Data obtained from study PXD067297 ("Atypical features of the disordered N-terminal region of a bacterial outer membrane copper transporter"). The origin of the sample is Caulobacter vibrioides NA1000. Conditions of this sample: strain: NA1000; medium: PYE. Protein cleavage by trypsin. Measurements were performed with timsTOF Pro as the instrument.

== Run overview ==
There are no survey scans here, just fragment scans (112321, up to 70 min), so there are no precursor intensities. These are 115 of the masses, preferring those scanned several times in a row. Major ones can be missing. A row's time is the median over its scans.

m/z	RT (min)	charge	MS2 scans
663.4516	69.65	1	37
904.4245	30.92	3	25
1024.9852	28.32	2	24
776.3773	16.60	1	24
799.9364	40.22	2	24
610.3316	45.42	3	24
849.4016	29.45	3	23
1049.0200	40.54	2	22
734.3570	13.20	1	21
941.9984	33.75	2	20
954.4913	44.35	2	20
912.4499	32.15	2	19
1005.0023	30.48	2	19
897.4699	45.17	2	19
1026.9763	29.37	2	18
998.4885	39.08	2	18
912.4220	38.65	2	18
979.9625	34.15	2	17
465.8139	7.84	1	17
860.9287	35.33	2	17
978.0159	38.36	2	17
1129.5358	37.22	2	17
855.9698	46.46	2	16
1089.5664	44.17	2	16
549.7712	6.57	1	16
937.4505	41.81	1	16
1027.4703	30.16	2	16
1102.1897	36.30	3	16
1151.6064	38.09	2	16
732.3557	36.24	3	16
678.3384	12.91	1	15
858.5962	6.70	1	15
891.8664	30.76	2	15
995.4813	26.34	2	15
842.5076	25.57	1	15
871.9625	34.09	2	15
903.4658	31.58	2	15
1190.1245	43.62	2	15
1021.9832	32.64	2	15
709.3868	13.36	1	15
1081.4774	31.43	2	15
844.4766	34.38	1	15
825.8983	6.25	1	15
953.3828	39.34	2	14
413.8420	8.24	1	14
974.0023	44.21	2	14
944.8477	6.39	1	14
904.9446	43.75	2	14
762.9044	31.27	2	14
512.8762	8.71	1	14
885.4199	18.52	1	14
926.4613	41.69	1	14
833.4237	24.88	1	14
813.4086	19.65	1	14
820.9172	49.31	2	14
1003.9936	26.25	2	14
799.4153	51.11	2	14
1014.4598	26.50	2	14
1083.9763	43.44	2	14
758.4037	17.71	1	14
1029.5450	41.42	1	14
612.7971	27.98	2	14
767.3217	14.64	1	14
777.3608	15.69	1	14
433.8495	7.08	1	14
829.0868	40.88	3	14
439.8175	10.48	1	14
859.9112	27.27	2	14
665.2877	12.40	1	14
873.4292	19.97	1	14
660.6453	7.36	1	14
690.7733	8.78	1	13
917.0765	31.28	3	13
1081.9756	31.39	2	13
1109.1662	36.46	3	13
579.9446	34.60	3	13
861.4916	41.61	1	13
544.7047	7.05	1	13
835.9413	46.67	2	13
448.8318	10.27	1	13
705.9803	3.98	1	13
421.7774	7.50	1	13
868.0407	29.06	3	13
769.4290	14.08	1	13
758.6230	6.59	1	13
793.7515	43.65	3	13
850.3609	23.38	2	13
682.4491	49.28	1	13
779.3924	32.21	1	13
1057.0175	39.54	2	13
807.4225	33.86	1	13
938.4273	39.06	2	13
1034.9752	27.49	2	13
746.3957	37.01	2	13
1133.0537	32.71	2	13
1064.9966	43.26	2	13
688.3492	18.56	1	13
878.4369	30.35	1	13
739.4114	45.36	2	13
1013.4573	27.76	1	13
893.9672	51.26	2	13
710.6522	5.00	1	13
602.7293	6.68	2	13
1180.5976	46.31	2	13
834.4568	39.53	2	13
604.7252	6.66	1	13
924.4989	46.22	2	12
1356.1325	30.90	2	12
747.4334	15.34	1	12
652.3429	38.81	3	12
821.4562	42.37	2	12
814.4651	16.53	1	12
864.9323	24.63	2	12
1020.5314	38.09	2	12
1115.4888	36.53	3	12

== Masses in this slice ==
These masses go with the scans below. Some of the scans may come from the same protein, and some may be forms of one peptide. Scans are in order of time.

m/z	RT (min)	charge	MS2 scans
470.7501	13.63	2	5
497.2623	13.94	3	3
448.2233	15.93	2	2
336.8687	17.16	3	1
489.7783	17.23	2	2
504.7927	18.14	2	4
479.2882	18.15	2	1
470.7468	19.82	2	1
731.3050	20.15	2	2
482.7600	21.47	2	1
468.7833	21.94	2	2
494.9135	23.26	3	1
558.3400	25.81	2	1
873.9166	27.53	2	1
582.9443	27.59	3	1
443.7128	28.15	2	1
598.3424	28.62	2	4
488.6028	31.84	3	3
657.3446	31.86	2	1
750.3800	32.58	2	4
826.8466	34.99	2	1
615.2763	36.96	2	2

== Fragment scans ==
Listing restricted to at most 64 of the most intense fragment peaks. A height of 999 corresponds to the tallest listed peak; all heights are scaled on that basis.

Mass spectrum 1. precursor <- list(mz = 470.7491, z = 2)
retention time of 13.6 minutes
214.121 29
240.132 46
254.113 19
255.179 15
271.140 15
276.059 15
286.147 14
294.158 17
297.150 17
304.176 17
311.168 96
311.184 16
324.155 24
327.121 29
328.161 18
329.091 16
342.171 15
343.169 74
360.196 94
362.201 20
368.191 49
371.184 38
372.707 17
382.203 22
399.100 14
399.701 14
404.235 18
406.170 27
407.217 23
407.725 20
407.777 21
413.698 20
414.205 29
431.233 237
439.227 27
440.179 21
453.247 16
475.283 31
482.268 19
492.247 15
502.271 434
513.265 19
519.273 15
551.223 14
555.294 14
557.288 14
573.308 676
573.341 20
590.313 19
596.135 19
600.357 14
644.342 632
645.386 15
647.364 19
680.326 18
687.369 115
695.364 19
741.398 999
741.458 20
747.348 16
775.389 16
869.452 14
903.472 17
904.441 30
Top hit: AGAPAAAAGGAR
Conf.: high
Protein: Small ribosomal subunit protein bS18 (rpsR, B8GVN5)
Peak annotations: 360.196 y4+ | 431.233 y5+ | 502.271 y6+ | 573.308 y7+ | 644.342 y8+ | 741.398 y9+ | 869.452 y11+ | 297.150 b4+ | 368.191 b5+ | 439.227 b6+ | 286.147 y3-NH3+ | 343.169 y4-NH3+ | 414.205 y5-NH3+ | 240.132 int(APA) | 271.140 int(AAAG) | 311.168 int(APAA) | 382.203 int(PAAAA)

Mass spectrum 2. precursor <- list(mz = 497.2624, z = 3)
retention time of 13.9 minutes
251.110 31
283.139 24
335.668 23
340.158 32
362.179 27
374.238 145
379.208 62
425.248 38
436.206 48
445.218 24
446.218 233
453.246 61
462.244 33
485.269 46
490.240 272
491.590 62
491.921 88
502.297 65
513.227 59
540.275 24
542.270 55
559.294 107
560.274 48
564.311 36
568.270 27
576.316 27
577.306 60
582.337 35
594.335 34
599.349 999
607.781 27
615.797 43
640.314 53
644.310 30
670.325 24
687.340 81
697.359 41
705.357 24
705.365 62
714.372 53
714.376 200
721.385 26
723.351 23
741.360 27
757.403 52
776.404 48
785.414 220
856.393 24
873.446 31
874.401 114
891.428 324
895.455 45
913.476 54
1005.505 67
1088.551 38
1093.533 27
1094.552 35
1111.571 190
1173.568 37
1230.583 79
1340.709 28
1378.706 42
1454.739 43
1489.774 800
Top hit: no peptide assigned

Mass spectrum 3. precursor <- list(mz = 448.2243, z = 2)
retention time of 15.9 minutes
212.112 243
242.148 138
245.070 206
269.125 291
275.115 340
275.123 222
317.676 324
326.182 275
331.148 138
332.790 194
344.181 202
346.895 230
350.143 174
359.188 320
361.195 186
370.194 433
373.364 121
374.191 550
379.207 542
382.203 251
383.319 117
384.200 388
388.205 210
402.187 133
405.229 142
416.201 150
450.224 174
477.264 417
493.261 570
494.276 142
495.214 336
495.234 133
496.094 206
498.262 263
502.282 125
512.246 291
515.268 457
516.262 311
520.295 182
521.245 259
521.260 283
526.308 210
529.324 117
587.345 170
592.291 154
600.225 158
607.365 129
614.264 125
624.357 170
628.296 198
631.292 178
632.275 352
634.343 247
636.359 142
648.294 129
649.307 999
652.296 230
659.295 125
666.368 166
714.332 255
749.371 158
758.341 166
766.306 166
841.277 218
Top hit: FVHHLQD
Conf.: fairly high
Protein: Delta 3,5-delta2,4-dienoyl-CoA isomerase (CCNA_00358, A0A0H3C541)
Peak annotations: 512.246 y4+ | 649.307 y5+ | 384.200 b3+ | 521.260 b4+ | 634.343 b5+ | 317.676 b5++ | 495.214 y4-NH3+ | 631.292 y5-H2O+ | 632.275 y5-NH3+ | 493.261 a4+ | 374.191 int(VHH) | 379.207 int(HLQ) | 388.205 int(HHL) | 516.262 int(HHLQ)

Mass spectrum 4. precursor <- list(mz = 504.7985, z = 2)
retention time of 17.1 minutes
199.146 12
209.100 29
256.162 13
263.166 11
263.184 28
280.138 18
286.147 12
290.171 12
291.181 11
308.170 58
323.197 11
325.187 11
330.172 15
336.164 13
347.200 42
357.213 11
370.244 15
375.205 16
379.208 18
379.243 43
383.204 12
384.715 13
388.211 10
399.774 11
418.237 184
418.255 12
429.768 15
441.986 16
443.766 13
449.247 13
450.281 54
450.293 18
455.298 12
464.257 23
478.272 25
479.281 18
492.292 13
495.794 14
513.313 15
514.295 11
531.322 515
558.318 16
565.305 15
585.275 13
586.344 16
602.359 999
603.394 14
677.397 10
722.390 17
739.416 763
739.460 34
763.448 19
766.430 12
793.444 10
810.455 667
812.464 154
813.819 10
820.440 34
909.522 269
Top hit: VVAHALATAR
Conf.: high
Protein: Delta 3,5-delta2,4-dienoyl-CoA isomerase (CCNA_00358, A0A0H3C541)
Peak annotations: 347.200 y3+ | 418.237 y4+ | 531.322 y5+ | 602.359 y6+ | 739.416 y7+ | 810.455 y8+ | 909.522 y9+ | 199.146 b2+ | 478.272 b5+ | 763.448 b8+ | 330.172 y3-NH3+ | 513.313 y5-H2O+ | 514.295 y5-NH3+ | 722.390 y7-NH3+ | 450.281 a5+ | 495.794 precursor-H2O++ | 209.100 int(AH) | 280.138 int(AHA) | 308.170 int(VAH) | 357.213 int(ALAT) | 379.208 int(VAHA)

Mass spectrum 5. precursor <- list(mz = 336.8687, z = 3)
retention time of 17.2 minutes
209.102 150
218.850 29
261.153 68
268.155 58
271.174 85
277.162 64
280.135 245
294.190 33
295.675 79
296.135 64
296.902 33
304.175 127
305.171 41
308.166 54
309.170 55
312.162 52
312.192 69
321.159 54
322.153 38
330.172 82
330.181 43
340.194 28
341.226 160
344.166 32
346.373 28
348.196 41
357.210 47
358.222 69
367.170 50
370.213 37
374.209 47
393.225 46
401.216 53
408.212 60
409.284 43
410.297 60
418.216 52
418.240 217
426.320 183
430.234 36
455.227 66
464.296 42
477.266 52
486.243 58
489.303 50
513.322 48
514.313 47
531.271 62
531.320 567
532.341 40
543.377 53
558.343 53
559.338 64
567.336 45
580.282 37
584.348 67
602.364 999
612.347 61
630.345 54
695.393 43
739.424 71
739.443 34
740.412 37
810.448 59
The same neutral mass as scan 4, in a different charge state and at about the same time. The peaks in common include that scan's y4+, y5+, y6+, y7+ and y8+.
Top hit: VVAHALATAR
Conf.: high
Protein: Delta 3,5-delta2,4-dienoyl-CoA isomerase (CCNA_00358, A0A0H3C541)
Peak annotations: 418.240 y4+ | 531.320 y5+ | 602.364 y6+ | 739.424 y7+ | 370.213 y7++ | 810.448 y8+ | 330.181 y3-NH3+ | 401.216 y4-NH3+ | 513.322 y5-H2O+ | 584.348 y6-H2O+ | 357.210 int(ALAT) | 393.225 int(AHAL)

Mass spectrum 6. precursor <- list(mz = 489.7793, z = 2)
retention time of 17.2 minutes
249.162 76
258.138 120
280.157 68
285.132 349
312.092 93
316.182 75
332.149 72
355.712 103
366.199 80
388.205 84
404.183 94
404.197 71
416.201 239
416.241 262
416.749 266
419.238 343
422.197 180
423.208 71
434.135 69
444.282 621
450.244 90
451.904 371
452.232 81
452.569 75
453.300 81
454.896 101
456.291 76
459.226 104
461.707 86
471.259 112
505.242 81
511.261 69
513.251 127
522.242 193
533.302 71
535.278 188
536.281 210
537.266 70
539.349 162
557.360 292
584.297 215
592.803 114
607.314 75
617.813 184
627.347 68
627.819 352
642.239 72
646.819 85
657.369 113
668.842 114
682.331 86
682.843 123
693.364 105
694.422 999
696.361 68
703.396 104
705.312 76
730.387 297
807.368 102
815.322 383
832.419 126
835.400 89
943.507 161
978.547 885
Top hit: FHHLPVTK
Conf.: high
Protein: Formyltetrahydrofolate deformylase (purU, A0A0H3CE68)
Peak annotations: 444.282 y4+ | 557.360 y5+ | 694.422 y6+ | 416.241 y7++ | 285.132 b2+ | 422.197 b3+ | 535.278 b4+ | 366.199 b6++ | 539.349 y5-H2O+ | 404.183 b3-H2O+ | 978.547 precursor+ | 388.205 int(HHL)

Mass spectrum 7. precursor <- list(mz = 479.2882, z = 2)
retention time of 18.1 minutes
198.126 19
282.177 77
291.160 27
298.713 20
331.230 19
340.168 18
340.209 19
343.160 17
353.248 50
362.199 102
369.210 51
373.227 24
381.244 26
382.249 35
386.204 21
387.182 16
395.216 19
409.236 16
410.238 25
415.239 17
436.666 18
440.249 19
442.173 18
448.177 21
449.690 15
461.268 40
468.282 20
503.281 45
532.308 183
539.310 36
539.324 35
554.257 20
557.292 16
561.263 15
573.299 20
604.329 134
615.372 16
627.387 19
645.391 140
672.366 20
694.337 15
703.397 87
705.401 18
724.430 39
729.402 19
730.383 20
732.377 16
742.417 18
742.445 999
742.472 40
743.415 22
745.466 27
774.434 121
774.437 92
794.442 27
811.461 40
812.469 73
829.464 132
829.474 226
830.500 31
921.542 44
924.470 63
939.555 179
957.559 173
Top hit: KSPLAVAGSK
Conf.: high
Protein: Delta 3,5-delta2,4-dienoyl-CoA isomerase (CCNA_00358, A0A0H3C541)
Peak annotations: 291.160 y3+ | 362.199 y4+ | 461.268 y5+ | 532.308 y6+ | 645.391 y7+ | 742.445 y8+ | 829.474 y9+ | 415.239 y9++ | 724.430 b8+ | 811.461 b9+ | 627.387 y7-H2O+ | 198.126 b2-H2O+ | 409.236 b4-NH3+ | 794.442 b9-NH3+ | 282.177 int(PLA) | 369.210 int(SPLA) | 381.244 int(PLAV)

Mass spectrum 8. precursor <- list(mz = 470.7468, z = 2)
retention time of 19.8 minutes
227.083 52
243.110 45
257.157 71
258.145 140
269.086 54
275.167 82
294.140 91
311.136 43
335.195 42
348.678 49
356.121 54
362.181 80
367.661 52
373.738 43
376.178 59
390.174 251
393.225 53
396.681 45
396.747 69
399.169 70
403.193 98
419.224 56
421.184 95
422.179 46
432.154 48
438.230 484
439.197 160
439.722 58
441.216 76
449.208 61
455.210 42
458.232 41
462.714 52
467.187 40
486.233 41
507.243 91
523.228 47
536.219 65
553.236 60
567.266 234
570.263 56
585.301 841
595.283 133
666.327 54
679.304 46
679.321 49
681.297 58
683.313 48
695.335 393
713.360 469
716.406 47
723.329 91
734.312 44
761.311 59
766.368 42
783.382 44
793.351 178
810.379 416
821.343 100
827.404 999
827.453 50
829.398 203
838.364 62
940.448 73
Top hit: INQFYQK
Conf.: high
Protein: Alpha-S2-casein (CSN1S2, P02663, Bos taurus), a common contaminant
Peak annotations: 275.167 y2+ | 438.230 y3+ | 585.301 y4+ | 713.360 y5+ | 827.404 y6+ | 666.327 b5+ | 258.145 y2-NH3+ | 810.379 y6-NH3+ | 486.233 b4-NH3+ | 243.110 int(NQ) | 311.136 int(FY) | 390.174 int(NQF) | 439.197 int(QFY) | 553.236 int(NQFY)

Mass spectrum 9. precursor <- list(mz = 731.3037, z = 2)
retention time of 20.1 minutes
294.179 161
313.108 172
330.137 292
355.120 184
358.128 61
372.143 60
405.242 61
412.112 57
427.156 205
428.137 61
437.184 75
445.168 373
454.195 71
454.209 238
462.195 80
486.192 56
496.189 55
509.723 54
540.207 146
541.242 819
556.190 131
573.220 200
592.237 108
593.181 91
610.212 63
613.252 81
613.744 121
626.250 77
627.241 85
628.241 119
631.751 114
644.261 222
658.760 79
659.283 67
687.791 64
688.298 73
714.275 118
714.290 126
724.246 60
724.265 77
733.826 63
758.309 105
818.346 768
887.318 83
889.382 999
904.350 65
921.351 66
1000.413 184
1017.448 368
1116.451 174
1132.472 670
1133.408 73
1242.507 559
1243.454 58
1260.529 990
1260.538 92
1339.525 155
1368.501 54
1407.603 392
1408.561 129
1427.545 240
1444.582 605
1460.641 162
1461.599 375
Top hit: SNQDQANYSC(+57.02)FK
Conf.: high
Protein: Delta 3,5-delta2,4-dienoyl-CoA isomerase (CCNA_00358, A0A0H3C541)
Peak annotations: 294.179 y2+ | 454.209 y3+ | 541.242 y4+ | 818.346 y6+ | 889.382 y7+ | 1017.448 y8+ | 1132.472 y9+ | 1260.529 y10+ | 687.791 y11++ | 330.137 b3+ | 445.168 b4+ | 573.220 b5+ | 644.261 b6+ | 758.309 b7+ | 921.351 b8+ | 437.184 y3-NH3+ | 1000.413 y8-NH3+ | 1242.507 y10-H2O+ | 313.108 b3-NH3+ | 427.156 b4-H2O+ | 428.137 b4-NH3+ | 556.190 b5-NH3+ | 626.250 b6-H2O+ | 627.241 b6-NH3+ | 904.350 b8-NH3+ | 1461.599 precursor+ | 486.192 int(NQDQ) | 688.298 y11++ 13C

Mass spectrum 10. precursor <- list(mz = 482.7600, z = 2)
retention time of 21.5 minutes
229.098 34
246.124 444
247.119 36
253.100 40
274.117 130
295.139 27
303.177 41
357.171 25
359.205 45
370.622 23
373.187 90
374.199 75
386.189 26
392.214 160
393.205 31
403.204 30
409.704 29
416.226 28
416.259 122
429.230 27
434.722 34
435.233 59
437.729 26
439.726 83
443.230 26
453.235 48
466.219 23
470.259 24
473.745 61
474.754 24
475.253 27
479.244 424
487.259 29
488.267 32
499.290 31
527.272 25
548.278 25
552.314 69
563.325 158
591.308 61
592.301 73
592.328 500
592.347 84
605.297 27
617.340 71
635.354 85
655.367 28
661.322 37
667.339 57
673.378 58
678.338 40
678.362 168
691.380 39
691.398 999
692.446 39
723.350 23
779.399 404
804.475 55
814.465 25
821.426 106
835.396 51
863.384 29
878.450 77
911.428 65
Top hit: C(+57.02)IVISSTGK
Conf.: high
Protein: Delta 3,5-delta2,4-dienoyl-CoA isomerase (CCNA_00358, A0A0H3C541)
Peak annotations: 392.214 y4+ | 479.244 y5+ | 592.328 y6+ | 691.398 y7+ | 804.475 y8+ | 274.117 b2+ | 373.187 b3+ | 374.199 y4-H2O+ | 673.378 y7-H2O+ | 246.124 a2+

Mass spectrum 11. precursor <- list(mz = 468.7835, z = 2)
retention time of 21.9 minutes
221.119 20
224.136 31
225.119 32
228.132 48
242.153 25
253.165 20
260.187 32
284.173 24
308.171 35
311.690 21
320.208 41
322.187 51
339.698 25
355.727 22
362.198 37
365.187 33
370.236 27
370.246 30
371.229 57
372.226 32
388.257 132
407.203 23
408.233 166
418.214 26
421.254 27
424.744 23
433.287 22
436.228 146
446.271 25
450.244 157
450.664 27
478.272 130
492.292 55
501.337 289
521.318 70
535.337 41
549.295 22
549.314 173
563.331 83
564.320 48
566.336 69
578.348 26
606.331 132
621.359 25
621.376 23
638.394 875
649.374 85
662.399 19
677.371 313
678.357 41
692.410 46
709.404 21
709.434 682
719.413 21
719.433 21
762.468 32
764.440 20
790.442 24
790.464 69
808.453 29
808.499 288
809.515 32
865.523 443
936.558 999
Top hit: AGVAHIQLK
Conf.: high
Protein: Delta 3,5-delta2,4-dienoyl-CoA isomerase (CCNA_00358, A0A0H3C541)
Peak annotations: 388.257 y3+ | 501.337 y4+ | 638.394 y5+ | 709.434 y6+ | 808.499 y7+ | 865.523 y8+ | 228.132 b3+ | 436.228 b5+ | 549.314 b6+ | 677.371 b7+ | 790.464 b8+ | 370.246 y3-H2O+ | 371.229 y3-NH3+ | 621.376 y5-NH3+ | 692.410 y6-NH3+ | 418.214 b5-H2O+ | 408.233 a5+ | 521.318 a6+ | 649.374 a7+ | 936.558 precursor+ | 308.171 int(VAH) | 322.187 int(AHI) | 421.254 int(VAHI) | 450.244 int(AHIQ) | 492.292 int(HIQL)

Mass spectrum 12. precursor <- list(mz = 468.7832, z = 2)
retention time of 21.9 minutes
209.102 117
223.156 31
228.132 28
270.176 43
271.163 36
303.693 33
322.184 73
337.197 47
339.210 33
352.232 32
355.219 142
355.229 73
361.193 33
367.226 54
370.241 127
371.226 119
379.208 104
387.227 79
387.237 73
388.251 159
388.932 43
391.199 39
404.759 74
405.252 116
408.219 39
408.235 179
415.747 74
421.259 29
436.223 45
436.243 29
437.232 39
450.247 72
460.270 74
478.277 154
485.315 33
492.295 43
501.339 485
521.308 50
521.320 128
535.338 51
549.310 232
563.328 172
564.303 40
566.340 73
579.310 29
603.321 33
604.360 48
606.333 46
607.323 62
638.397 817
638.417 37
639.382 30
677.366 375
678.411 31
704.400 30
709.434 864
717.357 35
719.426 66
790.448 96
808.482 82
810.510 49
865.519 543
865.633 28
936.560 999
The same precursor as scan 11 and at about the same time. Shared peaks include scan 11's b7+, b8+, y3+, y4+, y5+, y6+, y7+ and y8+.
Top hit: AGVAHIQLK
Conf.: high
Protein: Delta 3,5-delta2,4-dienoyl-CoA isomerase (CCNA_00358, A0A0H3C541)
Peak annotations: 388.251 y3+ | 501.339 y4+ | 638.397 y5+ | 709.434 y6+ | 355.219 y6++ | 808.482 y7+ | 404.759 y7++ | 865.519 y8+ | 228.132 b3+ | 436.223 b5+ | 549.310 b6+ | 677.366 b7+ | 790.448 b8+ | 370.241 y3-H2O+ | 371.226 y3-NH3+ | 408.235 a5+ | 460.270 precursor-NH3++ | 936.560 precursor+ | 209.102 int(AH) | 322.184 int(AHI) | 355.229 int(IQL) | 379.208 int(HIQ)

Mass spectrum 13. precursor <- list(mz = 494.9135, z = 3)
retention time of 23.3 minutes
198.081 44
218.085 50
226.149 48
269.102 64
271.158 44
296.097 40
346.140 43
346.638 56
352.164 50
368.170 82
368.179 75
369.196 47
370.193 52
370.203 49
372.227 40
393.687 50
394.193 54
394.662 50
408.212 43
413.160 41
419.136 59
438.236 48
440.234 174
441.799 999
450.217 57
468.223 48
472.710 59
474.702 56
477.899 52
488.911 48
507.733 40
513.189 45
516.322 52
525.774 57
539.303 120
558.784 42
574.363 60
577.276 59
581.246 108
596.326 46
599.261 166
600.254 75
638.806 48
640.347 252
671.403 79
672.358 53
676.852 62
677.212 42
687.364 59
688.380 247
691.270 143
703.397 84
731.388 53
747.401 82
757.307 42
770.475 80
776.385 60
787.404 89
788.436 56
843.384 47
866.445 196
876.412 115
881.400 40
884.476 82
Top hit: MHVSGSPFTVAHGR
Conf.: high
Protein: Response regulator PleD (pleD, B8GZM2)
Peak annotations: 369.196 y3+ | 440.234 y4+ | 539.303 y5+ | 640.347 y6+ | 884.476 y8+ | 269.102 b2+ | 368.179 b3+ | 599.261 b6+ | 843.384 b8+ | 472.710 b9++ | 581.246 b6-H2O+ | 488.911 precursor-H2O+++

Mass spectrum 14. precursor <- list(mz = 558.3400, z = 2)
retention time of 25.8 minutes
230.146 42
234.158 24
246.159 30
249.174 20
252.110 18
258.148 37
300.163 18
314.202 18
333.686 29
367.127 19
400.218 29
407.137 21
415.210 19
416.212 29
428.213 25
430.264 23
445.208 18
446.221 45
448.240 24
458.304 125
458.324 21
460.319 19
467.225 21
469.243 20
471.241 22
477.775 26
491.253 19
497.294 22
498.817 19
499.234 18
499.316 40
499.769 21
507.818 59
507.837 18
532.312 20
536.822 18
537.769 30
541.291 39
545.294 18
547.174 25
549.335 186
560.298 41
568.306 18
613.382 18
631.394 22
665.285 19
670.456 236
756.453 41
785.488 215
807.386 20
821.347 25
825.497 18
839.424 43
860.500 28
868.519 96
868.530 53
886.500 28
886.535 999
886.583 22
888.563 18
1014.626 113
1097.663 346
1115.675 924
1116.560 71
Top hit: TKTDIVVLAR
Conf.: high
Protein: Formyltetrahydrofolate deformylase (purU, A0A0H3CE68)
Peak annotations: 246.159 y2+ | 458.304 y4+ | 670.456 y6+ | 785.488 y7+ | 886.535 y8+ | 1014.626 y9+ | 507.818 y9++ | 230.146 b2+ | 446.221 b4+ | 868.530 y8-H2O+ | 498.817 y9-H2O++ | 428.213 b4-H2O+ | 541.291 b5-H2O+ | 549.335 precursor-H2O++ | 1115.675 precursor+

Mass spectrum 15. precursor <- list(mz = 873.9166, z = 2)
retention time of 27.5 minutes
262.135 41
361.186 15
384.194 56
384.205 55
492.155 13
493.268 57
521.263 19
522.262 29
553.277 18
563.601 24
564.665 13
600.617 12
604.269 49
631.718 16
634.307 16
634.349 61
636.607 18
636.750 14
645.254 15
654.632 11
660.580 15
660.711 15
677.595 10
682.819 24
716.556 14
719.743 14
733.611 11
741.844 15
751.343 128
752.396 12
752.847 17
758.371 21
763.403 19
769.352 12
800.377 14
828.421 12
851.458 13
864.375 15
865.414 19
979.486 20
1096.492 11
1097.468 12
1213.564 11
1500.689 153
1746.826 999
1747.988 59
Against scan 3, this peptide measures about 851.38 Da heavier. Recurring here: scan 3's b3+, b4+ and b5+. Shifted by that mass: scan 3's y5+ to 1500.689 (y12+ here).
Top hit: FVHHLQDTFSC(+57.02)LDK
Conf.: high
Protein: Delta 3,5-delta2,4-dienoyl-CoA isomerase (CCNA_00358, A0A0H3C541)
Peak annotations: 262.135 y2+ | 769.352 y6+ | 1500.689 y12+ | 800.377 y13++ | 384.205 b3+ | 521.263 b4+ | 634.349 b5+ | 604.269 y5-H2O+ | 751.343 y6-H2O+ | 741.844 y12-H2O++ | 493.268 a4+ | 865.414 precursor-NH3++ | 1746.826 precursor+

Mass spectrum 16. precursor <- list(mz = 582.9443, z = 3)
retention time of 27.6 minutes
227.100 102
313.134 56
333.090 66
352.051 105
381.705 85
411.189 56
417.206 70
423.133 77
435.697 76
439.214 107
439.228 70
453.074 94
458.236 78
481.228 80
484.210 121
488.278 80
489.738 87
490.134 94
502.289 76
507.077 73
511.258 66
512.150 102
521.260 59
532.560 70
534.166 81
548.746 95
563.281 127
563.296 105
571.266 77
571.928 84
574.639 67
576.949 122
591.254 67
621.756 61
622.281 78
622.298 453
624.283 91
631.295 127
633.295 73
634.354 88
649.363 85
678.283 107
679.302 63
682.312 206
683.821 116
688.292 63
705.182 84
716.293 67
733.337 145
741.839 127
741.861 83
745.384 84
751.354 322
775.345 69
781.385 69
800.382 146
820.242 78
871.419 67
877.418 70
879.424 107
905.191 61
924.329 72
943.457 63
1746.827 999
The same neutral mass as scan 15, at another charge and at about the same time. The peaks in common include that scan's b4+, b5+ and y13++.
Top hit: FVHHLQDTFSC(+57.02)LDK
Conf.: high
Protein: Delta 3,5-delta2,4-dienoyl-CoA isomerase (CCNA_00358, A0A0H3C541)
Peak annotations: 622.281 y5+ | 435.697 y7++ | 682.312 y11++ | 800.382 y13++ | 521.260 b4+ | 634.354 b5+ | 381.705 b6++ | 877.418 b7+ | 439.214 b7++ | 489.738 b8++ | 563.281 b9++ | 751.354 y6-H2O+ | 484.210 y8-H2O++ | 741.839 y12-H2O++ | 745.384 b6-NH3+ | 481.228 b8-NH3++ | 678.283 b11-NH3++ | 576.949 precursor-H2O+++

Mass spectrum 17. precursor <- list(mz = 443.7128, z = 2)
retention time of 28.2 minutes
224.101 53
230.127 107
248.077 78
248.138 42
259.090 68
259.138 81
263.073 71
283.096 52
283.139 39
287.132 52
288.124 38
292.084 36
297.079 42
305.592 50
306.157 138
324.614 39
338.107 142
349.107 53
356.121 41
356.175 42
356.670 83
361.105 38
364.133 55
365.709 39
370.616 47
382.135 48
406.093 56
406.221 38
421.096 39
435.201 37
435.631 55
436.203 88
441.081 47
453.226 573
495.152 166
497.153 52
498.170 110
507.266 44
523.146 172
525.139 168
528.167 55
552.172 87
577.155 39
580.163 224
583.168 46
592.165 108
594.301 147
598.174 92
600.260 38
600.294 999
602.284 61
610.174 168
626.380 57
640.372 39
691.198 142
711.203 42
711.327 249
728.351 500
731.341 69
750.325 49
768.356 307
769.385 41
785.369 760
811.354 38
Top hit: TGQFFMR
Conf.: high
Protein: Formyltetrahydrofolate deformylase (purU, A0A0H3CE68)
Peak annotations: 306.157 y2+ | 453.226 y3+ | 600.294 y4+ | 728.351 y5+ | 785.369 y6+ | 287.132 b3+ | 436.203 y3-NH3+ | 711.327 y5-NH3+ | 259.138 a3+ | 435.201 precursor-NH3++

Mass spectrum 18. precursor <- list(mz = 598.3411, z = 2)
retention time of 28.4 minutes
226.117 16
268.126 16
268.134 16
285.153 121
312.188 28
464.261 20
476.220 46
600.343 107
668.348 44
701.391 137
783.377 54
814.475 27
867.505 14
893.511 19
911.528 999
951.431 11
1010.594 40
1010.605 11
Top hit: NAVPITPTLNR
Conf.: high
Protein: Alpha-S2-casein (CSN1S2, P02663, Bos taurus), a common contaminant
Peak annotations: 600.343 y5+ | 701.391 y6+ | 814.475 y7+ | 911.528 y8+ | 1010.605 y9+ | 285.153 b3+ | 893.511 y8-H2O+ | 268.126 b3-NH3+ | 312.188 int(PIT)

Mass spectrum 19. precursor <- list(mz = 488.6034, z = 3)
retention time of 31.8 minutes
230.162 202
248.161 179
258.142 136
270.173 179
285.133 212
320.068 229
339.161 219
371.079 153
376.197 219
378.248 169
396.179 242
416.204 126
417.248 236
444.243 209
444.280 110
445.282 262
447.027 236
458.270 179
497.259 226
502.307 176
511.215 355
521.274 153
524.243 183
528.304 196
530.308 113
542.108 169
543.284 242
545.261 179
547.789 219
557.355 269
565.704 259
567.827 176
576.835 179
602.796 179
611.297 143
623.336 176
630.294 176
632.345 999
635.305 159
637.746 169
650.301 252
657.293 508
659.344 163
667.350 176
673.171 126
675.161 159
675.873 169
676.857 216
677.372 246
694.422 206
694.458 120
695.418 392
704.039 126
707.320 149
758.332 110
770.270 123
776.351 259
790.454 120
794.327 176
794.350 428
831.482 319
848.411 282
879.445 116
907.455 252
Relative to scan 6, the neutral mass is about 485.24 Da heavier. Shared peaks include that scan's y4+, y5+ and y6+. Shifted by that mass: that scan's b3+ to 907.455 (b8+ here).
Top hit: LSGLDFHHLPVTK
Conf.: high
Protein: Formyltetrahydrofolate deformylase (purU, A0A0H3CE68)
Peak annotations: 248.161 y2+ | 444.280 y4+ | 557.355 y5+ | 694.422 y6+ | 831.482 y7+ | 632.345 y11++ | 675.873 y12++ | 258.142 b3+ | 907.455 b8+ | 659.344 b12++ | 623.336 y11-H2O++ | 667.350 y12-NH3++ | 879.445 a8+

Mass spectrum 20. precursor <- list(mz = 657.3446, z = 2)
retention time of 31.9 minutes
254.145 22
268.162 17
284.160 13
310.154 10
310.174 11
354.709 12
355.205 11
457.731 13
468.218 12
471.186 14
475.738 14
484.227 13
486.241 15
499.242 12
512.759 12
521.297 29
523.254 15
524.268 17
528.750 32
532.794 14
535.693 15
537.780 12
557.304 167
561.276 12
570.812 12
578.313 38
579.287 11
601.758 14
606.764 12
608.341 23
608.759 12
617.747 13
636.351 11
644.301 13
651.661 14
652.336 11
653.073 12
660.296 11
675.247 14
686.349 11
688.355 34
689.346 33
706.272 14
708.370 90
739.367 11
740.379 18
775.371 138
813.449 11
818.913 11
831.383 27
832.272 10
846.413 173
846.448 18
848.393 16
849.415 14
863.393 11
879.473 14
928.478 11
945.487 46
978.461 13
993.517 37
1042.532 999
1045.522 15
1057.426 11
Top hit: GTIPVASMPGVER
Conf.: high
Protein: Delta-aminolevulinic acid dehydratase (CCNA_01409, A0A0H3C809)
Peak annotations: 557.304 y5+ | 775.371 y7+ | 846.413 y8+ | 945.487 y9+ | 1042.532 y10+ | 578.313 y11++ | 512.759 y10-H2O++ | 608.341 b7-H2O+ | 486.241 int(PVASM)

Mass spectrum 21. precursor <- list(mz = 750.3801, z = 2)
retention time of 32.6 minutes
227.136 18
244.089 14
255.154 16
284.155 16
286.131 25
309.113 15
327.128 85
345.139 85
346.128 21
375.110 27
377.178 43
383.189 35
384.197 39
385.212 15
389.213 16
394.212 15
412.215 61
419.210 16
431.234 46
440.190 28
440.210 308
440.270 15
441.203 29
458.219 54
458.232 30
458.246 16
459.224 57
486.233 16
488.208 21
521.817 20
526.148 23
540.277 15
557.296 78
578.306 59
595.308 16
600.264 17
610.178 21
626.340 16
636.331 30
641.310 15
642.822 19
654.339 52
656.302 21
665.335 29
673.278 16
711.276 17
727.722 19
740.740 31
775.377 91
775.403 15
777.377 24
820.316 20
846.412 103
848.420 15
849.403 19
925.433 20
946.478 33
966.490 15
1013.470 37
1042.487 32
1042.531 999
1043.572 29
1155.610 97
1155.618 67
Against scan 20, the neutral mass is about 186.07 Da heavier. Recurring here: that scan's y5+, y7+, y8+, y10+ and y11++.
Top hit: GEGTIPVASMPGVER
Conf.: fairly high
Protein: Delta-aminolevulinic acid dehydratase (CCNA_01409, A0A0H3C809)
Peak annotations: 557.296 y5+ | 775.377 y7+ | 846.412 y8+ | 1042.531 y10+ | 1155.618 y11+ | 578.306 y11++ | 244.089 b3+ | 345.139 b4+ | 458.219 b5+ | 654.339 b7+ | 385.212 y3-H2O+ | 540.277 y5-NH3+ | 327.128 b4-H2O+ | 440.210 b5-H2O+ | 636.331 b7-H2O+ | 925.433 b10-H2O+ | 383.189 int(PGVE) | 486.233 int(PVASM)

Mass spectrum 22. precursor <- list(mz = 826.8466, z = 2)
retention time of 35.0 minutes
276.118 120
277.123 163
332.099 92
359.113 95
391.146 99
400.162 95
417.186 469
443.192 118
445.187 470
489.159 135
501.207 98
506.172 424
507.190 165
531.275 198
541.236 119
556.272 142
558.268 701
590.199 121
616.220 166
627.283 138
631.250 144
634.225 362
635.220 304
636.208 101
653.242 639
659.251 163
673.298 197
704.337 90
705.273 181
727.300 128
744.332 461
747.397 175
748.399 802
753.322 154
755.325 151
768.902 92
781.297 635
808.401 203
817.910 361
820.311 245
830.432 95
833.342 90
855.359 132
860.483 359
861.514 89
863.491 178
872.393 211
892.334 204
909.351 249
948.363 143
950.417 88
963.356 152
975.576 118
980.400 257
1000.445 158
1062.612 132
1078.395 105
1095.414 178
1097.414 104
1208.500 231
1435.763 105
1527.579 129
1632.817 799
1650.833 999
Top hit: GC(+57.02)NILDAQQFDDQE
Conf.: high
Protein: Formyltetrahydrofolate deformylase (purU, A0A0H3CE68)
Peak annotations: 276.118 y2+ | 391.146 y3+ | 506.172 y4+ | 653.242 y5+ | 781.297 y6+ | 909.351 y7+ | 980.400 y8+ | 1095.414 y9+ | 1208.500 y10+ | 332.099 b3+ | 445.187 b4+ | 558.268 b5+ | 673.298 b6+ | 744.332 b7+ | 872.393 b8+ | 1000.445 b9+ | 635.220 y5-H2O+ | 636.208 y5-NH3+ | 892.334 y7-NH3+ | 963.356 y8-NH3+ | 1078.395 y9-NH3+ | 541.236 b5-NH3+ | 727.300 b7-NH3+ | 855.359 b8-NH3+

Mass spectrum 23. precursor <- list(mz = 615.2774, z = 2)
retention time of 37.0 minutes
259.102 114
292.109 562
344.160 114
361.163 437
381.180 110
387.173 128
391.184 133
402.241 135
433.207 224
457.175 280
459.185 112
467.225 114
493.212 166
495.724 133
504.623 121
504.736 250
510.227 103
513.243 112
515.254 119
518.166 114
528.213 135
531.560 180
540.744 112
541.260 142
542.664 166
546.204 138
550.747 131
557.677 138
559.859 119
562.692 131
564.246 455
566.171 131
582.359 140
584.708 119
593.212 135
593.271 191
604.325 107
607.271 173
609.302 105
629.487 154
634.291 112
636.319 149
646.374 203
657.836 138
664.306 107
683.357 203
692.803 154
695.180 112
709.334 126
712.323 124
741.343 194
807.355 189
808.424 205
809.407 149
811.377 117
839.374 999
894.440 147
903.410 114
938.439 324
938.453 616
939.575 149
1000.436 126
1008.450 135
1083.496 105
Top hit: MPTYAFQVSGE
Conf.: low
Protein: Delta-aminolevulinic acid dehydratase (CCNA_01409, A0A0H3C809), if the peptide is right
Peak annotations: 292.109 y3+ | 391.184 y4+ | 493.212 b4+ | 564.246 b5+ | 839.374 b7+ | 938.439 b8+ | 1008.450 b9-NH3+ | 811.377 a7+ | 433.207 int(PTYA)

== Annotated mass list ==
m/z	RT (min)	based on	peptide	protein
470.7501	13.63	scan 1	AGAPAAAAGGAR	rpsR
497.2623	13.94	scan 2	unlabelled	-
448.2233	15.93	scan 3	FVHHLQD	Delta 3,5-delta2,4-dienoyl-CoA isomerase (A0A0H3C541)
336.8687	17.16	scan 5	VVAHALATAR	Delta 3,5-delta2,4-dienoyl-CoA isomerase (A0A0H3C541)
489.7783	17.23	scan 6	FHHLPVTK	purU
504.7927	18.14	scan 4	VVAHALATAR	Delta 3,5-delta2,4-dienoyl-CoA isomerase (A0A0H3C541)
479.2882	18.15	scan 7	KSPLAVAGSK	Delta 3,5-delta2,4-dienoyl-CoA isomerase (A0A0H3C541)
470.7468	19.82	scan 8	INQFYQK	CSN1S2 of Bos taurus, a contaminant
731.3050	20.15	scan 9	SNQDQANYSC(+57.02)FK	Delta 3,5-delta2,4-dienoyl-CoA isomerase (A0A0H3C541)
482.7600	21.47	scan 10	C(+57.02)IVISSTGK	Delta 3,5-delta2,4-dienoyl-CoA isomerase (A0A0H3C541)
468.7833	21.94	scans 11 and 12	AGVAHIQLK	Delta 3,5-delta2,4-dienoyl-CoA isomerase (A0A0H3C541)
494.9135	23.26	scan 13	MHVSGSPFTVAHGR	pleD
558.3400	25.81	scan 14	TKTDIVVLAR	purU
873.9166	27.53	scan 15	FVHHLQDTFSC(+57.02)LDK	Delta 3,5-delta2,4-dienoyl-CoA isomerase (A0A0H3C541)
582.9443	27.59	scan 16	FVHHLQDTFSC(+57.02)LDK	Delta 3,5-delta2,4-dienoyl-CoA isomerase (A0A0H3C541)
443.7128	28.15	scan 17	TGQFFMR	purU
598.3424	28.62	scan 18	NAVPITPTLNR	CSN1S2 of Bos taurus, a contaminant
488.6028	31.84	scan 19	LSGLDFHHLPVTK	purU
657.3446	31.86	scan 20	GTIPVASMPGVER	Delta-aminolevulinic acid dehydratase (A0A0H3C809)
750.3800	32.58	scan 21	GEGTIPVASMPGVER	Delta-aminolevulinic acid dehydratase (A0A0H3C809)
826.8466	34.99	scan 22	GC(+57.02)NILDAQQFDDQE	purU
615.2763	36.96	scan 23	MPTYAFQVSGE (uncertain)	Delta-aminolevulinic acid dehydratase (A0A0H3C809), if the peptide is right

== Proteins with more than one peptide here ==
- Scans 3, 4, 5, 7, 9, 10, 11, 12, 15 and 16: 7 peptides of Delta 3,5-delta2,4-dienoyl-CoA isomerase (CCNA_00358, A0A0H3C541). These scans cover residues 2-13, 18-26, 57-65, 100-113, 207-216 and 221-230 of its 286 residues.
- Scans 6, 14, 17, 19 and 22: 5 peptides of Formyltetrahydrofolate deformylase (purU, A0A0H3CE68). These scans cover residues 25-45, 128-140 and 157-166 of its 280 residues.
- Scans 8 and 18: 2 peptides of Alpha-S2-casein (CSN1S2, P02663, Bos taurus), a common contaminant. These scans cover residues 100-106 and 130-140 of its 222 residues.
- Scans 20 and 21: 2 peptides of Delta-aminolevulinic acid dehydratase (CCNA_01409, A0A0H3C809). These scans cover residues 46-60 of its 334 residues. Scan 23 may belong here too.